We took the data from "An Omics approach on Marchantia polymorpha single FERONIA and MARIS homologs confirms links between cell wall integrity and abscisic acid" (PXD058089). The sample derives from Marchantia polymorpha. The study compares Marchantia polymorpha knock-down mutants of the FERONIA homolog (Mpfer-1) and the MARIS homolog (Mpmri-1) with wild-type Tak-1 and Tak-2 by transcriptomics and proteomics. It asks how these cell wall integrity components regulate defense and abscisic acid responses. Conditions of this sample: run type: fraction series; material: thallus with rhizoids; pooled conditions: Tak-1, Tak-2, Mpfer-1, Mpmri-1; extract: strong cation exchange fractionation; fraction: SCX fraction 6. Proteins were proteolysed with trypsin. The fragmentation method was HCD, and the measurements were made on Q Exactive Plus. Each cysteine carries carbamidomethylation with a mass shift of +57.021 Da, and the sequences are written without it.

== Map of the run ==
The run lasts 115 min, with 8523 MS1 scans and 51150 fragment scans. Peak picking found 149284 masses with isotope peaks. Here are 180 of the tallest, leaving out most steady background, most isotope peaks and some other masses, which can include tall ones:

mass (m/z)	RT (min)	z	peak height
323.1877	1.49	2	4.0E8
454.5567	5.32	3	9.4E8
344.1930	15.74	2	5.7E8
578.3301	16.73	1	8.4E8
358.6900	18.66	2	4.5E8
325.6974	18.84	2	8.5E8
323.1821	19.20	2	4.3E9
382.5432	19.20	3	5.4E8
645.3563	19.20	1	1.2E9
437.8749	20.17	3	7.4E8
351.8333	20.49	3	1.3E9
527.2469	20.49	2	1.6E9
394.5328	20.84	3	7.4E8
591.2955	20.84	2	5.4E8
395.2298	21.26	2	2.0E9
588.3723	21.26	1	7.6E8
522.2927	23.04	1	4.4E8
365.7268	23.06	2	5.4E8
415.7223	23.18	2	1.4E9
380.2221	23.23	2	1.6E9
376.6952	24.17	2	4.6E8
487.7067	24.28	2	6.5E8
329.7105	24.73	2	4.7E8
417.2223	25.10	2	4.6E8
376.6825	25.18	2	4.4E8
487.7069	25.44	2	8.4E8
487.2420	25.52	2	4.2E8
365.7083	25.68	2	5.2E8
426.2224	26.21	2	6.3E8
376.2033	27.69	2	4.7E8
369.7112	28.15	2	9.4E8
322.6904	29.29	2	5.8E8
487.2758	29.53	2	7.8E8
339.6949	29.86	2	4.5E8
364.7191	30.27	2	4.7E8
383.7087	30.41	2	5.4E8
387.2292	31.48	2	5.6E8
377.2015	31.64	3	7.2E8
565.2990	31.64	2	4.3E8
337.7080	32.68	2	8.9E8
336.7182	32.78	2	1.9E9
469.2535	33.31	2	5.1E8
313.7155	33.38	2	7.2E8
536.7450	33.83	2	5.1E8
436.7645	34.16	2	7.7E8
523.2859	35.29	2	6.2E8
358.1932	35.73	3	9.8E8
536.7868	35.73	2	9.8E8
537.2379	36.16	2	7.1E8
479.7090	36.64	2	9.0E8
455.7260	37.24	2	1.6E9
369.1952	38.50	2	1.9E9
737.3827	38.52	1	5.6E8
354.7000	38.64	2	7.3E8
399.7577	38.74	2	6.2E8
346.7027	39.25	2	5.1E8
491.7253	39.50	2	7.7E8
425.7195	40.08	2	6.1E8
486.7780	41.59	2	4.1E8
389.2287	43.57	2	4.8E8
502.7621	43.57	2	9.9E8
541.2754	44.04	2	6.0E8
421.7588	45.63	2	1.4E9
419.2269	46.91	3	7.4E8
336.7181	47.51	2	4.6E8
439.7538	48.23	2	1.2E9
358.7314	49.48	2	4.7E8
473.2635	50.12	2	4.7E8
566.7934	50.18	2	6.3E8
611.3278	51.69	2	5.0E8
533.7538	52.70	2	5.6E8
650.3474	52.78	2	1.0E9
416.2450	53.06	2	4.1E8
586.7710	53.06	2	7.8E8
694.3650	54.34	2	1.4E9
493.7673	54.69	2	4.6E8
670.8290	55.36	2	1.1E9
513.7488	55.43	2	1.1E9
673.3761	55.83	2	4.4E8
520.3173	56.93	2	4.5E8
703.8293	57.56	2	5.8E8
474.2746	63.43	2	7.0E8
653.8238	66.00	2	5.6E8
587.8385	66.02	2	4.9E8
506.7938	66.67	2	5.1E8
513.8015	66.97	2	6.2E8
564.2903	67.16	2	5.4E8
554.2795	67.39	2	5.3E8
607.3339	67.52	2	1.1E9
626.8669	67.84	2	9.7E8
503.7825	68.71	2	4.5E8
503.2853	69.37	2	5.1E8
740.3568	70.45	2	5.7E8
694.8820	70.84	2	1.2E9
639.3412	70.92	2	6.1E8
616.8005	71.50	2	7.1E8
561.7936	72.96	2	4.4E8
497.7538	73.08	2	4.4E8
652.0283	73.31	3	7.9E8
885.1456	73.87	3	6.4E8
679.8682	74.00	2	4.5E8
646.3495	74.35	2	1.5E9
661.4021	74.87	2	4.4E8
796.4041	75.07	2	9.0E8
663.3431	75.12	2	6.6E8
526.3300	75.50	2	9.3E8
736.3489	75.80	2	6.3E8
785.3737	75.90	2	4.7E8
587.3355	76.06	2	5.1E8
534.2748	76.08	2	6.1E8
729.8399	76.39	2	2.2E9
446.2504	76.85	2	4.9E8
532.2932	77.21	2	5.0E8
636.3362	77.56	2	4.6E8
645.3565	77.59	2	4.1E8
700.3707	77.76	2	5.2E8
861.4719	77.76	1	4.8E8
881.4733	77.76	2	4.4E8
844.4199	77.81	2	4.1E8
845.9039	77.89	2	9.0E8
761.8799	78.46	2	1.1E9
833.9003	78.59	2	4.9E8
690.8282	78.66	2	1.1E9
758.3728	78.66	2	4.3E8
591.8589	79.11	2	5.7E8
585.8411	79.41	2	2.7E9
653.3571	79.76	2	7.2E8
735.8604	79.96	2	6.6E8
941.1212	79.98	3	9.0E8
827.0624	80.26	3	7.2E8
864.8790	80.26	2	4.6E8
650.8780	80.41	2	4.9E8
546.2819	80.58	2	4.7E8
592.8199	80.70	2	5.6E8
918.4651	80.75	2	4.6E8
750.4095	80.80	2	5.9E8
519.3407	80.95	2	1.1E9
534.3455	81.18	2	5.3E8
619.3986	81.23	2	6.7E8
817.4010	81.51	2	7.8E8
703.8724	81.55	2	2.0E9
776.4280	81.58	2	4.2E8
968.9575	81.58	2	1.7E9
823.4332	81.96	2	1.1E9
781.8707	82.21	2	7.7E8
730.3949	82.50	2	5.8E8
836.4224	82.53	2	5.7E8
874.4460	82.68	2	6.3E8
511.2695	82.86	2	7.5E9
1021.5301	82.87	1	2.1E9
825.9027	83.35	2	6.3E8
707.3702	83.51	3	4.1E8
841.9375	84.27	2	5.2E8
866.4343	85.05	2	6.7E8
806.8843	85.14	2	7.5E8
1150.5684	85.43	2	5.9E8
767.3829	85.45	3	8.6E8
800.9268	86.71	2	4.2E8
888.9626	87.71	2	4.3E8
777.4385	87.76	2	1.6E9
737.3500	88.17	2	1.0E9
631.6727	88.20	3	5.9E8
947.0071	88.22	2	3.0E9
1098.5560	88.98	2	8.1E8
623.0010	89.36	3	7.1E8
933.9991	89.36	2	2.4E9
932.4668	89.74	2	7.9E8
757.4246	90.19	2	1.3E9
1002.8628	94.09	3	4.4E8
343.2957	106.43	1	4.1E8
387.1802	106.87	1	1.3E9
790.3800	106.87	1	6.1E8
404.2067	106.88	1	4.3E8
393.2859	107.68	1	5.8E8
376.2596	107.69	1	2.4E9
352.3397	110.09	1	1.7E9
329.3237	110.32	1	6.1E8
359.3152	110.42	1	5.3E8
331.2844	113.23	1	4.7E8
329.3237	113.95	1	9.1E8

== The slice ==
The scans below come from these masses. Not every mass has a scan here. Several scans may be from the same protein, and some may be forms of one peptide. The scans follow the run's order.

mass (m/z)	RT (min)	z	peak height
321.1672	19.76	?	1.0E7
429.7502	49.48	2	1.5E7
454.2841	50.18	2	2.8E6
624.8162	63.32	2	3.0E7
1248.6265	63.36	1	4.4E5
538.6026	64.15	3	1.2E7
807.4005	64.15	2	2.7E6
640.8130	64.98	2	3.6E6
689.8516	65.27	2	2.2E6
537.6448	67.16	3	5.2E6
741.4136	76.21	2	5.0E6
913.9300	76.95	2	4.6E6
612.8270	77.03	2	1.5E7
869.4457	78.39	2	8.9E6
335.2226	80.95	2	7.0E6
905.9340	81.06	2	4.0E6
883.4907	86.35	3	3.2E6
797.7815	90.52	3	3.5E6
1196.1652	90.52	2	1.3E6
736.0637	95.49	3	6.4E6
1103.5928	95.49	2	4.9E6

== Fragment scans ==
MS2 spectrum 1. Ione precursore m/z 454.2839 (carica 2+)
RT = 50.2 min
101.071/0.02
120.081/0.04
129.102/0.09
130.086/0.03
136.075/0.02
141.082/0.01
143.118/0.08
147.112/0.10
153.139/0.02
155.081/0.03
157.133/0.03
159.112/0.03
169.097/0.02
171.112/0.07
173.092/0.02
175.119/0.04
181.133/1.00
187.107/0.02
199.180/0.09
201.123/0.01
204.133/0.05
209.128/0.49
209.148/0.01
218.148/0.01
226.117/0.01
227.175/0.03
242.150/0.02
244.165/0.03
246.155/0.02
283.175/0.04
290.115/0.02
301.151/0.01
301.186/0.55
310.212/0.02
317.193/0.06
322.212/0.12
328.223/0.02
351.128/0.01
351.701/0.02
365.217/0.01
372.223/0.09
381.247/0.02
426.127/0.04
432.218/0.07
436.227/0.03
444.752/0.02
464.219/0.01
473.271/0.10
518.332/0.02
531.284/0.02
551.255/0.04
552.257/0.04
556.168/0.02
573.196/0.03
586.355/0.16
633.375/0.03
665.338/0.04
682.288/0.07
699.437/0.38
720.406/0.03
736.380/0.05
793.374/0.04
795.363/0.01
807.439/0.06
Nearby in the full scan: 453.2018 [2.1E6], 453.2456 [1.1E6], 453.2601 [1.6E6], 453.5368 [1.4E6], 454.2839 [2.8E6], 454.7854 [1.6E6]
Ranking: no confident match

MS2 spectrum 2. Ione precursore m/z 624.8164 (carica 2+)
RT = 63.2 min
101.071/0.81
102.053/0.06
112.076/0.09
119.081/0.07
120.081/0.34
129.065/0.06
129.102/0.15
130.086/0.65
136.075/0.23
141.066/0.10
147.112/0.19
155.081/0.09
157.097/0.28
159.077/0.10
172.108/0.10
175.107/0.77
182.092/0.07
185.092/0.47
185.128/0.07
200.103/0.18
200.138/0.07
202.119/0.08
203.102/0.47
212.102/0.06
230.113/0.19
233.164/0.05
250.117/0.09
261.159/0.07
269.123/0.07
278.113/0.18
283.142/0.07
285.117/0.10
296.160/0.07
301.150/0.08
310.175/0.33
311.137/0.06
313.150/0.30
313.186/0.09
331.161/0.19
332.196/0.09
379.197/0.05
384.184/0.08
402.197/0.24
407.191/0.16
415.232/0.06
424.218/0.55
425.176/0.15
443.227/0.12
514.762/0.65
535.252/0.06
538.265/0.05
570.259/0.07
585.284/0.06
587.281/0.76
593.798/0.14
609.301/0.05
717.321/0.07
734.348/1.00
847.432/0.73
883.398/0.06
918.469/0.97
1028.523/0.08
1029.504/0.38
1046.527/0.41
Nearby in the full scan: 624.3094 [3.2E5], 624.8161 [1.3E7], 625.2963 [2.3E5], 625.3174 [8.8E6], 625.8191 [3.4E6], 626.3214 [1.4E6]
Ranking: {"TTQALFYNYK": "99%"}
Matched peaks:
mz,ion
734.348,y5
918.469,y7
101.071,Imm-Q
175.107,a2
587.281,y4
847.432,y6
130.086,y1-NH3
424.218,y3
203.102,b2
185.092,b2-H2O
1046.527,y8
1029.504,y8-NH3
120.081,Imm-F
310.175,y2
313.150,b3-H2O
402.197,b4
136.075,Imm-Y
147.112,y1
331.161,b3
230.113,internal-TQ
278.113,internal-YN
200.103,internal-QA
407.191,y3-NH3
129.102,y1-H2O
172.108,internal-QA-CO
332.196,internal-ALF
250.117,internal-YN-CO
313.186,internal-QAL
301.150,internal-TQA
384.184,b4-H2O
202.119,internal-TQ-CO
570.259,y4-NH3
185.128,internal-AL
261.159,internal-LF
717.321,y5-NH3
283.142,internal-FY-CO
311.137,internal-FY
212.102,internal-TQ-H2O
538.265,internal-LFYN
233.164,internal-LF-CO

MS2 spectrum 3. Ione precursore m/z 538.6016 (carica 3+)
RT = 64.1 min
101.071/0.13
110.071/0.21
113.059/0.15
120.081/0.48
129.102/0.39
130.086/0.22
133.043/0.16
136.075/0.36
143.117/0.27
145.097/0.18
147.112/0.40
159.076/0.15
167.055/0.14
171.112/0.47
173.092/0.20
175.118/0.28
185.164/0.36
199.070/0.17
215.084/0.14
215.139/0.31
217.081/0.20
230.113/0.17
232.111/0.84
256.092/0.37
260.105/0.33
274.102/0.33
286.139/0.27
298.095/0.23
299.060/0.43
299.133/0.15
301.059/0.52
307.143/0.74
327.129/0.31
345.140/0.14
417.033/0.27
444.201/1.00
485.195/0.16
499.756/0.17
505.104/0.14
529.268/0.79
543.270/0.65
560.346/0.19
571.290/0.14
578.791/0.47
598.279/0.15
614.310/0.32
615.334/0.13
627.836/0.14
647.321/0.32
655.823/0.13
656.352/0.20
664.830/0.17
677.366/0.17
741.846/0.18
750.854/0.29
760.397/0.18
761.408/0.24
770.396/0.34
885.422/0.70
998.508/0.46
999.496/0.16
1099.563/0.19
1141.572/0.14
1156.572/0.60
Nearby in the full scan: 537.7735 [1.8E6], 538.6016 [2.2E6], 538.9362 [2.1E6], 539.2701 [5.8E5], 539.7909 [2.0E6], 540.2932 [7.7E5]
Ranking: {"IGDTAGTLDNIVHCK": "99%"}
Matched peaks:
mz,ion
444.201,y3
307.143,y2
885.422,y7
543.270,y4
1156.572,y10
578.791,y10 2+
171.112,b2
998.508,y8
147.112,y1
129.102,y1-H2O
256.092,internal-GDT-H2O
770.396,y6
274.102,internal-GDT
614.310,y11 2+
215.139,internal-TL
750.854,y14 2+
143.117,a2
286.139,b3
298.095,internal-HC
130.086,y1-NH3
110.071,Imm-H
173.092,internal-TA
217.081,internal-DT
656.352,y5
1099.563,y9
741.846,y14-H2O 2+
145.097,internal-TA-CO
199.070,internal-DT-H2O
664.830,y12 2+
230.113,internal-TAG
499.756,y8 2+
133.043,Imm-C(cam)
598.279,b7-H2O
159.076,internal-GT
345.140,internal-GDTA
655.823,y12-H2O 2+

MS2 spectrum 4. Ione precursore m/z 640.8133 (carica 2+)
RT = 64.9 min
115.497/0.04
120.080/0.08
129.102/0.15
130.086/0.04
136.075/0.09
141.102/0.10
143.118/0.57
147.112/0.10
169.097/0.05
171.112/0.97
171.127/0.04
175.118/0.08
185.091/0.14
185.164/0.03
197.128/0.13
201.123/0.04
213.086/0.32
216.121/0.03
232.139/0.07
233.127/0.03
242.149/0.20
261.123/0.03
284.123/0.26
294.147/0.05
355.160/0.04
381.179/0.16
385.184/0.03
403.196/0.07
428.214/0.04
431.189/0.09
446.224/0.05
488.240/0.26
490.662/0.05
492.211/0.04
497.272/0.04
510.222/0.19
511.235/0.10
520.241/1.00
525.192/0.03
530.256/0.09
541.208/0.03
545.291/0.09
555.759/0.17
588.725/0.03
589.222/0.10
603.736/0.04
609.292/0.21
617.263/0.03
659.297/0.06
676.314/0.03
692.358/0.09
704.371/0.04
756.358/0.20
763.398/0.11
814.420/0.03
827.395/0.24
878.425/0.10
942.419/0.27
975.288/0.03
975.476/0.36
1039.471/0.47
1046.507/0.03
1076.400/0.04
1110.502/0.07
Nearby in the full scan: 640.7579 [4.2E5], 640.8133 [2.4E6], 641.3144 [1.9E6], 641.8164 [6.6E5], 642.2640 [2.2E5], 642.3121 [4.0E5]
Ranking: {"GLAPDAFVESM(ox)K": "99%"}
Matched peaks:
mz,ion
520.241,y9 2+
171.112,b2
143.118,a2
1039.471,y9
975.476,y9-CH4SO
213.086,internal-PD
942.419,y8
488.240,y9-CH4SO 2+
284.123,internal-APD
827.395,y7
609.292,y5
242.149,b3
756.358,y6
510.222,y4
555.759,y10 2+
381.179,y3
129.102,y1-H2O
185.091,internal-PD-CO
763.398,y7-CH4SO
511.235,y9-H2O 2+
878.425,y8-CH4SO
141.102,internal-AP-CO
147.112,y1
692.358,y6-CH4SO
431.189,internal-PDAF
530.256,internal-PDAFV
545.291,y5-CH4SO
120.080,Imm-F
1110.502,y10
659.297,internal-PDAFVE
446.224,y4-CH4SO
169.097,internal-AP
294.147,y2
130.086,y1-NH3
355.160,internal-APDA
492.211,y4-H2O
1046.507,y10-CH4SO

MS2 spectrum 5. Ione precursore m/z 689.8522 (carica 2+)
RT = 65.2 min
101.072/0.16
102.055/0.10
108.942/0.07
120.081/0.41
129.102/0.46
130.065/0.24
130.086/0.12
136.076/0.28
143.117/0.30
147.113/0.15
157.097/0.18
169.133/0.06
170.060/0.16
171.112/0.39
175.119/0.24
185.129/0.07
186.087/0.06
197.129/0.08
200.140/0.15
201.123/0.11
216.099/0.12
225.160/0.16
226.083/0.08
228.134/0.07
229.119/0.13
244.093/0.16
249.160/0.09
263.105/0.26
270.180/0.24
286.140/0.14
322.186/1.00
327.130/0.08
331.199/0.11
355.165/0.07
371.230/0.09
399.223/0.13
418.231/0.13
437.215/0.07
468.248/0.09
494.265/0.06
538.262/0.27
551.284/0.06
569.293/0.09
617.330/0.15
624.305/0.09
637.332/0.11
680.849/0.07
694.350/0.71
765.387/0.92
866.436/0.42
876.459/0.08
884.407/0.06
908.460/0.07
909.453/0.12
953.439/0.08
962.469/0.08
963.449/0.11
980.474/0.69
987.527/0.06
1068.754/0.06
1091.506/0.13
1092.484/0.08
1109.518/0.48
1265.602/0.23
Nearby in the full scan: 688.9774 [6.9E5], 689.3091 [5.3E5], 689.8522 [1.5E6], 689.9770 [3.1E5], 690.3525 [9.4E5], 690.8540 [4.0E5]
Ranking: {"IGVENTAGVTDFR": "99%"}
Matched peaks:
mz,ion
322.186,y2
765.387,y7
694.350,y6
980.474,y9
1109.518,y10
129.102,internal-GV-CO
866.436,y8
120.081,Imm-F
171.112,b2
143.117,a2
538.262,y4
270.180,b3
175.119,y1
1265.602,y12
157.097,internal-GV
244.093,internal-EN
286.140,internal-GVE
229.119,internal-VE
399.223,b4
1091.506,y10-H2O
216.099,internal-NT
201.123,internal-VT
637.332,y5
963.449,y9-NH3
102.055,Imm-E
624.305,y12-H2O 2+
371.230,a4
1092.484,y10-NH3
226.083,internal-EN-H2O
962.469,y9-H2O
437.215,y3
228.134,internal-AGV
680.849,prec-H2O 2+

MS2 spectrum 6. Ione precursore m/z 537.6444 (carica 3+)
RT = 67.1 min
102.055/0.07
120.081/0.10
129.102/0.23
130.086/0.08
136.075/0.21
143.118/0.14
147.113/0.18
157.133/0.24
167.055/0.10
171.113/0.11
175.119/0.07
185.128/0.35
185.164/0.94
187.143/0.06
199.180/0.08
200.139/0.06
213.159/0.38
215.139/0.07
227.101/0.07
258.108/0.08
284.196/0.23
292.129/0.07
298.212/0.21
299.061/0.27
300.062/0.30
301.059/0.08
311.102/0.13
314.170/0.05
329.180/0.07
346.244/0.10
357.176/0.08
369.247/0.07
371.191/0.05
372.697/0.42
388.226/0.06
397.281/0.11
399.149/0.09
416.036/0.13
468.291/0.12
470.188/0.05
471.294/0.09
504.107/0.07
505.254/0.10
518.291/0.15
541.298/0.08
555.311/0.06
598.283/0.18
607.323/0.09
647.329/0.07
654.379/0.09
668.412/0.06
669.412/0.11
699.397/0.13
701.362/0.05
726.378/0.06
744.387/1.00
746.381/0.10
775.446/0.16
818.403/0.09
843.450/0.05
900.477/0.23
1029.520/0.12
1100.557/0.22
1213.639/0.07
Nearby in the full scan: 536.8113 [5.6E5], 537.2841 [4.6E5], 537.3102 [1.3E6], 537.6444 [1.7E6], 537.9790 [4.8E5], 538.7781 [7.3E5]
Ranking: {"VIAIIAEGVPEGDAKK picked at isotope +1": "99%"}
Matched peaks:
mz,ion
744.387,y7
185.164,a2
372.697,y7 2+
213.159,b2
185.128,internal-IA
157.133,internal-IA-CO
284.196,b3
900.477,y9
129.102,y1-H2O
1100.557,y11
298.212,internal-IAI
147.113,y1
598.283,internal-PEGDAK
518.291,y5
1029.520,y10
397.281,b4
346.244,y3
607.323,y12 2+
399.149,internal-PEGD
258.108,internal-AEG
130.086,y1-NH3
357.176,internal-AEGV
102.055,Imm-E
647.329,y6
1213.639,y12
369.247,internal-AIIA
227.101,internal-PE
200.139,internal-AK
726.378,y7-H2O
470.188,internal-PEGDA
314.170,internal-IAE
843.450,y8
371.191,internal-IAEG

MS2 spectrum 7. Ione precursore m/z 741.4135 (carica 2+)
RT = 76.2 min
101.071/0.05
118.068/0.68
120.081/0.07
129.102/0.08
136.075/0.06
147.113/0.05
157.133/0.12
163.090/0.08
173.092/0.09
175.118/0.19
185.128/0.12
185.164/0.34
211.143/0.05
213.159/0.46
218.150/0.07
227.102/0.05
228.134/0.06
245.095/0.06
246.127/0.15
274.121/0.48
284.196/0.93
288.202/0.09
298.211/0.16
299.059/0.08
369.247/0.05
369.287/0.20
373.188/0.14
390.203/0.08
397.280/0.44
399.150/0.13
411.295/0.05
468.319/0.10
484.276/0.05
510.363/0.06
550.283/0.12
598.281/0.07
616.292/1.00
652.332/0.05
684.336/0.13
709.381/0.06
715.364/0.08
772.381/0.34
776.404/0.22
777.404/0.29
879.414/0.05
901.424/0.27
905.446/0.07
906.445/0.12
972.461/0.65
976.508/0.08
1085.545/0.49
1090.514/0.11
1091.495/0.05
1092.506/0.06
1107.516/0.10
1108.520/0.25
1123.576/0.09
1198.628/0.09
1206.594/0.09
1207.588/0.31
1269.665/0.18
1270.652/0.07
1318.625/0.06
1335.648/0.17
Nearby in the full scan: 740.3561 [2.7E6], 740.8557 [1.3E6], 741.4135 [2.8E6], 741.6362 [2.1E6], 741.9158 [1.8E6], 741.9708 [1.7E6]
Ranking: {"VIAIIAEGVPEGDAK": "99%"}
Matched peaks:
mz,ion
616.292,y6
284.196,b3
972.461,y10
1085.545,y11
213.159,b2
397.280,b4
185.164,a2
772.381,y8
901.424,y9
369.287,a4
1269.665,y13
298.211,internal-IAI
399.150,internal-PEGD
185.128,internal-IA
157.133,internal-IA-CO
1198.628,y12
715.364,y7
129.102,y1-H2O
218.150,y2
598.281,y6-H2O
510.363,b5
147.113,y1
227.102,internal-PE
411.295,internal-IAII
369.247,internal-AIIA

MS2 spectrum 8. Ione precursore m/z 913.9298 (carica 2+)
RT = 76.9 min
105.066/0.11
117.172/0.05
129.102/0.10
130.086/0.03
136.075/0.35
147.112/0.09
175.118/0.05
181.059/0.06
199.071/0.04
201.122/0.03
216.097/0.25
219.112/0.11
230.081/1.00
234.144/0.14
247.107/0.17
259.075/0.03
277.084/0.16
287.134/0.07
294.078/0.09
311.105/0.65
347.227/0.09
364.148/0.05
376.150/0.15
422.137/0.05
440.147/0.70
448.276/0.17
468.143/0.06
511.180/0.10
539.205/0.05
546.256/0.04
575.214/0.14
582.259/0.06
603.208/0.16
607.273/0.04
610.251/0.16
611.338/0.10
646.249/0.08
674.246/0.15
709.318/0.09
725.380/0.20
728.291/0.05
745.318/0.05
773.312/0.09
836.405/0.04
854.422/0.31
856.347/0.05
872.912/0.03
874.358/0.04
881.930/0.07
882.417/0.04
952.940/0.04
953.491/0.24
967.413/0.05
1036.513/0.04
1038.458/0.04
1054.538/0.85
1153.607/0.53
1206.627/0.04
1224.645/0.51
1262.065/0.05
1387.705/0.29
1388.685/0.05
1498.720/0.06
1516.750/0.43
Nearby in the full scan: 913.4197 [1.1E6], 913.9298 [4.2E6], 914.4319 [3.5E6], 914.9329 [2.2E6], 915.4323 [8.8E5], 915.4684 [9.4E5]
Ranking: {"YM(ox)EYAVTVENYTLSK": "99%"}
Matched peaks:
mz,ion
1054.538,y9
440.147,b3
311.105,b2
1153.607,y10
1224.645,y11
1516.750,y13
136.075,Imm-Y
854.422,y7
1387.705,y12
953.491,y8
725.380,y6
448.276,y4
247.107,b2-CH4SO
603.208,b4
610.251,b5-CH4SO
277.084,internal-M(ox)E
674.246,b5
376.150,b3-CH4SO
575.214,a4
234.144,y2
511.180,internal-M(ox)EYA
129.102,y1-H2O
611.338,y5
773.312,b6
347.227,y3
709.318,b6-CH4SO
147.112,y1
646.249,a5
881.930,prec-CH4SO 2+
364.148,internal-EYA
856.347,b7-H2O
422.137,b3-H2O
745.318,a6
836.405,y7-H2O
1206.627,y11-H2O
874.358,b7
130.086,y1-NH3
201.122,internal-VT
259.075,internal-M(ox)E-H2O

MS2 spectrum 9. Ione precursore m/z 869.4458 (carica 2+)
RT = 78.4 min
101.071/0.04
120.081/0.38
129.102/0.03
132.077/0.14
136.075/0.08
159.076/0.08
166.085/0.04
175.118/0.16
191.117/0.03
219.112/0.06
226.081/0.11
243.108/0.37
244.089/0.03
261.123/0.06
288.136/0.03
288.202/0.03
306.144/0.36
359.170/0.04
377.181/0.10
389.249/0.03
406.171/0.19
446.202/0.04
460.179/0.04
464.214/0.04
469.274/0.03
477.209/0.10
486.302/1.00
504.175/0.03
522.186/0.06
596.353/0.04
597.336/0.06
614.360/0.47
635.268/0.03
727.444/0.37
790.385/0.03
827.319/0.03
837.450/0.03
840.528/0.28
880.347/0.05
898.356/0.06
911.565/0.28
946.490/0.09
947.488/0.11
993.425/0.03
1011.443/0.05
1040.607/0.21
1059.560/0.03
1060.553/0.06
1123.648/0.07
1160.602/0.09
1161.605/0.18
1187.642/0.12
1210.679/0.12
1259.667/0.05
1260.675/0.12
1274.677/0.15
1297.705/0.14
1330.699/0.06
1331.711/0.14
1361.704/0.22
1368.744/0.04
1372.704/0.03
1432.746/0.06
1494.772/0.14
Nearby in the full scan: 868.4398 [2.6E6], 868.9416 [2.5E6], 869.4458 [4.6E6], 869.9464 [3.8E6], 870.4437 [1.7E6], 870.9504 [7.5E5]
Ranking: {"SAFASSM(ox)EALLQPTIR": "99%"}
Matched peaks:
mz,ion
486.302,y4
614.360,y5
120.081,Imm-F
727.444,y6
306.144,b3
911.565,y8
840.528,y7
1361.704,y12
1040.607,y9
175.118,y1
1274.677,y11
1297.705,y12-CH4SO
1187.642,y10
1210.679,y11-CH4SO
377.181,b4
159.076,b2
1123.648,y10-CH4SO
219.112,internal-AF
1432.746,y13
597.336,y5-NH3
898.356,b9
1011.443,b10
880.347,b9-H2O
101.071,Imm-Q
464.214,b5
596.353,y5-H2O
446.202,b5-H2O
359.170,b4-H2O
1368.744,y13-CH4SO
837.450,prec-CH4SO 2+
469.274,y4-NH3
827.319,b8
993.425,b10-H2O
288.136,b3-H2O
288.202,y2
191.117,internal-AF-CO
389.249,y3

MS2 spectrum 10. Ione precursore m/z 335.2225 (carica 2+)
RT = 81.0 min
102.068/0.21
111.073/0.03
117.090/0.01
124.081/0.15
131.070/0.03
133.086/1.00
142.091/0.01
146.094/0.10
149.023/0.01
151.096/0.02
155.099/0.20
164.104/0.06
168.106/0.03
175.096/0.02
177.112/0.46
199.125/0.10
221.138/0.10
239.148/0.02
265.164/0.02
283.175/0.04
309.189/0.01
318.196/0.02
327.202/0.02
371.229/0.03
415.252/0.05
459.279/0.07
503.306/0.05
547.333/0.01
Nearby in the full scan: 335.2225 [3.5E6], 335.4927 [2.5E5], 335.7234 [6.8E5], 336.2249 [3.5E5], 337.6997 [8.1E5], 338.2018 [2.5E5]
Ranking: not identified

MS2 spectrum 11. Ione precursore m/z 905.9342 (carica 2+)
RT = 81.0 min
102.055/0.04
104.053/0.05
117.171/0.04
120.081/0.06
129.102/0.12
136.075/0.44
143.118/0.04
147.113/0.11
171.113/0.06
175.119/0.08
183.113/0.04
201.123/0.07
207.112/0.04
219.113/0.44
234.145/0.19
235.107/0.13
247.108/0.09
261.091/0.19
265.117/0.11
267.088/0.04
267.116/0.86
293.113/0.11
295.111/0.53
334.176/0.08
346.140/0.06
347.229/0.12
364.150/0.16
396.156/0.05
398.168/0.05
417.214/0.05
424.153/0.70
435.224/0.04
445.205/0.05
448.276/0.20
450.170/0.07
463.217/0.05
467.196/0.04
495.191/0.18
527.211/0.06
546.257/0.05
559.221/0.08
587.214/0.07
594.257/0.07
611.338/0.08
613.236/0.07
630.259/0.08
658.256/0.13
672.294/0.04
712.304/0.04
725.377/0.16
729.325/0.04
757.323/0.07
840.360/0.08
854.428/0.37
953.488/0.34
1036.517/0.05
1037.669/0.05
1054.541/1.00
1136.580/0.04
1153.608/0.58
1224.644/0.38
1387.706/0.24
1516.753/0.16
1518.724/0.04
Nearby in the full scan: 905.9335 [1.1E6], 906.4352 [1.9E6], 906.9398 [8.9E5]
Relative to scan 8, this peptide measures about 15.99 Da lighter. Recurring here: scan 8's y6, y7, y8, y9, y10, y11, y12 and y13. Shifted by that mass: that scan's b2 to 295.111, b3 to 424.153, b4 to 587.214, b5 to 658.256, b6 to 757.323.
Ranking: {"YMEYAVTVENYTLSK": "99%"}
Matched peaks:
mz,ion
1054.541,y9
267.116,a2
424.153,b3
1153.608,y10
295.111,b2
136.075,Imm-Y
1224.644,y11
854.428,y7
953.488,y8
1387.706,y12
448.276,y4
234.145,y2
261.091,internal-ME
495.191,internal-MEYA
1516.753,y13
725.377,y6
364.150,internal-EYA
658.256,b5
235.107,internal-YA
129.102,y1-H2O
347.229,y3
265.117,internal-YT
147.113,y1
293.113,internal-EY
247.108,internal-YT-H2O
559.221,a4
611.338,y5
840.360,b7-H2O
630.259,a5
334.176,internal-YAV
587.214,b4
757.323,b6
201.123,internal-VT
346.140,internal-EYA-H2O
171.113,internal-AV
104.053,Imm-M
463.217,internal-EYAV
396.156,a3
1136.580,y10-NH3
435.224,internal-YAVT
729.325,a6
183.113,internal-VT-H2O
102.055,Imm-E
207.112,internal-YA-CO
143.118,internal-AV-CO

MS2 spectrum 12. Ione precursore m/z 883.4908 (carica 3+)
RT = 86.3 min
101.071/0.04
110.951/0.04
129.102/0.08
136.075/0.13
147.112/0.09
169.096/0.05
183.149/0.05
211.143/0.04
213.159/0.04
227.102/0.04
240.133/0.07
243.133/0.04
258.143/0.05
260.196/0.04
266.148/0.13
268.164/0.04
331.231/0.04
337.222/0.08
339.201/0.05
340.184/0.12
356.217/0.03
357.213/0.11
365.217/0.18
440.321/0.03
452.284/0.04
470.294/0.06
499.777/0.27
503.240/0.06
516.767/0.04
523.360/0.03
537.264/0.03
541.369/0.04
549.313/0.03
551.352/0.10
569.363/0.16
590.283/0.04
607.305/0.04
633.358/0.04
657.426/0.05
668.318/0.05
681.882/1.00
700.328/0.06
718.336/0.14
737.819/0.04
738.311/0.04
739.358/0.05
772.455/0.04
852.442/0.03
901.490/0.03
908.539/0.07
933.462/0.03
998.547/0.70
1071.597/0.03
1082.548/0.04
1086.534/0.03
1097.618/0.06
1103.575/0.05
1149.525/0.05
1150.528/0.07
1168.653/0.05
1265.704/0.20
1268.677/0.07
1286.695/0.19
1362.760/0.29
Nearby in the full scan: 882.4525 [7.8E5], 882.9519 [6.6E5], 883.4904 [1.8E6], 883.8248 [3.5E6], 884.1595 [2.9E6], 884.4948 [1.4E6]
Ranking: {"EKVIVPLEYSQPPAVPEDLNVAIK": "99%"}
Matched peaks:
mz,ion
681.882,y13 2+
998.547,y9
1362.760,y13
499.777,y9 2+
1265.704,y12
1286.695,b11
365.217,internal-PPAV
569.363,b5
718.336,internal-PLEYSQ
266.148,internal-PPA
136.075,Imm-Y
340.184,b3-NH3
357.213,b3
551.352,b5-H2O
147.112,y1
129.102,y1-H2O
908.539,b8
1268.677,b11-H2O
240.133,b2-H2O
1097.618,y10
470.294,b4
657.426,y6
1168.653,y11
668.318,internal-PEDLNV
169.096,internal-PA
258.143,b2
339.201,b3-H2O
183.149,internal-PL-CO
260.196,y2
590.283,internal-PLEYS
213.159,internal-VI
331.231,y3
211.143,internal-PL
243.133,internal-LE
772.455,y7
633.358,y12 2+
268.164,internal-PAV
101.071,Imm-Q
541.369,a5
452.284,b4-H2O
227.102,internal-PE
901.490,y8
549.313,y10 2+
1071.597,b9
440.321,internal-KVIV

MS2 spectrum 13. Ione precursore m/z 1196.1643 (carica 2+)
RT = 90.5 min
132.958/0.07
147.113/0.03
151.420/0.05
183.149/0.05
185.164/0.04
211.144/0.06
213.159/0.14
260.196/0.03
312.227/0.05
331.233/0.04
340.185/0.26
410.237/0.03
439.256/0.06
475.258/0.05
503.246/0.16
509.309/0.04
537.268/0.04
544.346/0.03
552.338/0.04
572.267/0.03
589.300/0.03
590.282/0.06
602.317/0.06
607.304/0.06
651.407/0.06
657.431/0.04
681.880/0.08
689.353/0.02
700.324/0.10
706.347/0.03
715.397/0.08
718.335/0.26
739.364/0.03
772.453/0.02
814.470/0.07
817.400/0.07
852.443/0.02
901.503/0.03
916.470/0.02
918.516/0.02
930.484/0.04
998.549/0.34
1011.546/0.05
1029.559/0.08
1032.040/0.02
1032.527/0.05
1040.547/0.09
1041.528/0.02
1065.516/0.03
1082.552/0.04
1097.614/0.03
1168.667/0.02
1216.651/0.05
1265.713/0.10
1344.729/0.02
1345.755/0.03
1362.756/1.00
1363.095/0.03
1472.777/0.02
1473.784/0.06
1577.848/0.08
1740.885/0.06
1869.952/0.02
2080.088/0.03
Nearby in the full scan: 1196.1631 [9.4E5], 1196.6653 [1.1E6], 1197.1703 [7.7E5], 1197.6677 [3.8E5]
Relative to scan 12, this peptide measures about 257.14 Da lighter. Recurring here: that scan's y6, y7, y9, y10, y11, y12, y13 and y13 2+. Shifted by that mass: scan 12's b4 to 213.159 (b2 here), b5 to 312.227 (b3 here), b8 to 651.407 (b6 here), b9 to 814.470 (b7 here), b11 to 1029.559 (b9 here).
Ranking: {"VIVPLEYSQPPAVPEDLNVAIK": "99%"}
Matched peaks:
mz,ion
1362.756,y13
998.549,y9
718.335,internal-PLEYSQ
340.185,internal-PLE
503.246,internal-PLEY
213.159,b2
1265.713,y12
1040.547,y19 2+
681.880,y13 2+
1577.848,y15
1029.559,b9
814.470,b7
439.256,internal-VPLE
651.407,b6
211.144,internal-PL
1473.784,b14-NH3
590.282,internal-PLEYS
312.227,b3
183.149,internal-PL-CO
1011.546,b9-H2O
657.431,y6
331.233,y3
185.164,a2
901.503,b8
1097.614,y10
147.113,y1
544.346,y5
2080.088,y19
260.196,y2
1032.040,y19-NH3 2+
1869.952,y17
772.453,y7
1168.667,y11

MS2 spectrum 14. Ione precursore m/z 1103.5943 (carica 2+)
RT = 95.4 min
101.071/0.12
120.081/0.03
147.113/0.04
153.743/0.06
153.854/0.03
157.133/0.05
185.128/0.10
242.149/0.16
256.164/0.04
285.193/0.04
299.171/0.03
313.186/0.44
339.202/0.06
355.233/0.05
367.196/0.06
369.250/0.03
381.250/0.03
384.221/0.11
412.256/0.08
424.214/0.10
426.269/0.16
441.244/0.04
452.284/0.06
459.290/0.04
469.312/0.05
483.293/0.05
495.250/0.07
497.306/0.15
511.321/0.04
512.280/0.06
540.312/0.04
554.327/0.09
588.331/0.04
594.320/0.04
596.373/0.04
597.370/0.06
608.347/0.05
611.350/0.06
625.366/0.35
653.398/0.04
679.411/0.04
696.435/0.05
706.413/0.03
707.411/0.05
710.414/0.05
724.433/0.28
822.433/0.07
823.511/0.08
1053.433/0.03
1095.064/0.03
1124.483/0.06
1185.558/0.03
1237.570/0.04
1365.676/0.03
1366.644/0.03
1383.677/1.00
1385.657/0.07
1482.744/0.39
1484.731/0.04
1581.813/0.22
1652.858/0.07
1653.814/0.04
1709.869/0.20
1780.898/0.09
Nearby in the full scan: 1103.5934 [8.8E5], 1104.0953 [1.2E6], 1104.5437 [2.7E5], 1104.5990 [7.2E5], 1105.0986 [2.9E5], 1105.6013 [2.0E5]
Ranking: {"ALQLAGAVVPTSFESFEQAIK": "99%"}
Matched peaks:
mz,ion
1383.677,y12
313.186,b3
1482.744,y13
625.366,b7
724.433,b8
1581.813,y14
1709.869,y16
426.269,b4
242.149,internal-LQ
497.306,b5
101.071,Imm-Q
185.128,b2
554.327,b6
1780.898,y17
1652.858,y15
822.433,y7
597.370,a7
707.411,b8-NH3
355.233,internal-LQL
469.312,a5
696.435,a8
157.133,a2
147.113,y1
459.290,y4
588.331,y5
285.193,a3
1365.676,y12-H2O
299.171,internal-AGAV
1366.644,y12-NH3
1095.064,prec-NH3 2+
120.081,Imm-F

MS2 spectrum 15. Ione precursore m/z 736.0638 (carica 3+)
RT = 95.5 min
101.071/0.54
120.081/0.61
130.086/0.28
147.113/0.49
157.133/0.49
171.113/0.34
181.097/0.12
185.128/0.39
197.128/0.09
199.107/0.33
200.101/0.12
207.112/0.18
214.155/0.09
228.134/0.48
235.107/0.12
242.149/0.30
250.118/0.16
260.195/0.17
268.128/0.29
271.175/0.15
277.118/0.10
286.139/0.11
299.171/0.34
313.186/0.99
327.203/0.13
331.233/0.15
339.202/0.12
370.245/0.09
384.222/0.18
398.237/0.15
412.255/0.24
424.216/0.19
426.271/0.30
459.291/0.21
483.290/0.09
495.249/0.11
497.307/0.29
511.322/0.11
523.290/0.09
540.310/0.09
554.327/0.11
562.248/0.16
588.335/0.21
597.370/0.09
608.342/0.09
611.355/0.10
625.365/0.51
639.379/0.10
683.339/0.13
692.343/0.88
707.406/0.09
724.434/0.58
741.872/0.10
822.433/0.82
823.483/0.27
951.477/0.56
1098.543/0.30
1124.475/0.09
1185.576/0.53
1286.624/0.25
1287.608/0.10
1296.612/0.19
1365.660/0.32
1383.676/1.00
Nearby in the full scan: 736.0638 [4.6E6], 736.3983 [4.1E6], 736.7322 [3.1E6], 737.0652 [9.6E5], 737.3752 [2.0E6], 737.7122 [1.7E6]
The same neutral mass as scan 14, in a different charge state and at about the same time. Recurring here: scan 14's b6, b7, b8, y1, y4, y5, y7 and y12.
Ranking: {"ALQLAGAVVPTSFESFEQAIK": "99%"}
Matched peaks:
mz,ion
1383.676,y12
313.186,b3
692.343,y12 2+
822.433,y7
120.081,Imm-F
724.434,b8
951.477,y8
101.071,Imm-Q
1185.576,y10
625.365,b7
157.133,a2
147.113,y1
228.134,internal-GAV
185.128,b2
171.113,internal-AV
299.171,internal-AGAV
199.107,internal-PT
1365.660,y12-H2O
242.149,internal-LQ
1098.543,y9
426.271,b4
497.307,b5
268.128,internal-PTS-H2O
130.086,y1-NH3
1286.624,y11
588.335,y5
459.291,y4
207.112,internal-SF-CO
260.195,y2
562.248,internal-PTSFE
331.233,y3
327.203,internal-GAVV
683.339,y12-H2O 2+
200.101,internal-QA
181.097,internal-PT-H2O
235.107,internal-SF
286.139,internal-PTS
554.327,b6
741.872,y13 2+
277.118,internal-FE
597.370,a7
608.342,b7-NH3
707.406,b8-NH3
197.128,internal-VP
214.155,internal-LQ-CO

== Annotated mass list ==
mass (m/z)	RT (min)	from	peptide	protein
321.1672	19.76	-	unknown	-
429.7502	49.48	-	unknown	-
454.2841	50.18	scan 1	unknown	-
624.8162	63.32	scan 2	TTQALFYNYK	ATP citrate synthase (A0A176VT24)
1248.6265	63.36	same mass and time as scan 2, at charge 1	TTQALFYNYK	ATP citrate synthase (A0A176VT24)
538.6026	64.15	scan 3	IGDTAGTLDNIVHCK	ATP citrate synthase (A0A176VT24)
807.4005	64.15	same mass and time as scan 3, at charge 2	IGDTAGTLDNIVHCK	ATP citrate synthase (A0A176VT24)
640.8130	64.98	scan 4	GLAPDAFVESM(ox)K	ATP citrate synthase (A0A176VT24)
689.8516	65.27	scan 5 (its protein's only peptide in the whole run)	IGVENTAGVTDFR	Fe2OG dioxygenase domain-containing protein (A0AAF6AUT7) (rests on one peptide)
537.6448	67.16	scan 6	VIAIIAEGVPEGDAKK picked at isotope +1	ATP citrate synthase (A0A176VT24)
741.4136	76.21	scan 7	VIAIIAEGVPEGDAK	ATP citrate synthase (A0A176VT24)
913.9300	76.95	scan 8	YM(ox)EYAVTVENYTLSK	ATP citrate synthase (A0A176VT24)
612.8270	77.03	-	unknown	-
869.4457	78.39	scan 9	SAFASSM(ox)EALLQPTIR	ATP citrate synthase (A0A176VT24)
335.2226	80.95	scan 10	unknown	-
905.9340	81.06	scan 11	YMEYAVTVENYTLSK	ATP citrate synthase (A0A176VT24)
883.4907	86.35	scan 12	EKVIVPLEYSQPPAVPEDLNVAIK	ATP citrate synthase (A0A176VT24)
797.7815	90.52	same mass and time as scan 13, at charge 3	VIVPLEYSQPPAVPEDLNVAIK	ATP citrate synthase (A0A176VT24)
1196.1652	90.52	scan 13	VIVPLEYSQPPAVPEDLNVAIK	ATP citrate synthase (A0A176VT24)
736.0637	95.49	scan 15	ALQLAGAVVPTSFESFEQAIK	ATP citrate synthase (A0A176VT24)
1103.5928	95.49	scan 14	ALQLAGAVVPTSFESFEQAIK	ATP citrate synthase (A0A176VT24)

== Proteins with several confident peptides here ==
- Scans 2, 3, 4, 6, 7, 8, 9, 11, 12, 13, 14 and 15: 10 peptides of ATP citrate synthase (AXG93_1217s1090, A0A176VT24). These scans cover residues 10-19, 90-121, 149-163, 291-311, 320-343, 466-477 and 516-530 of its 648 residues.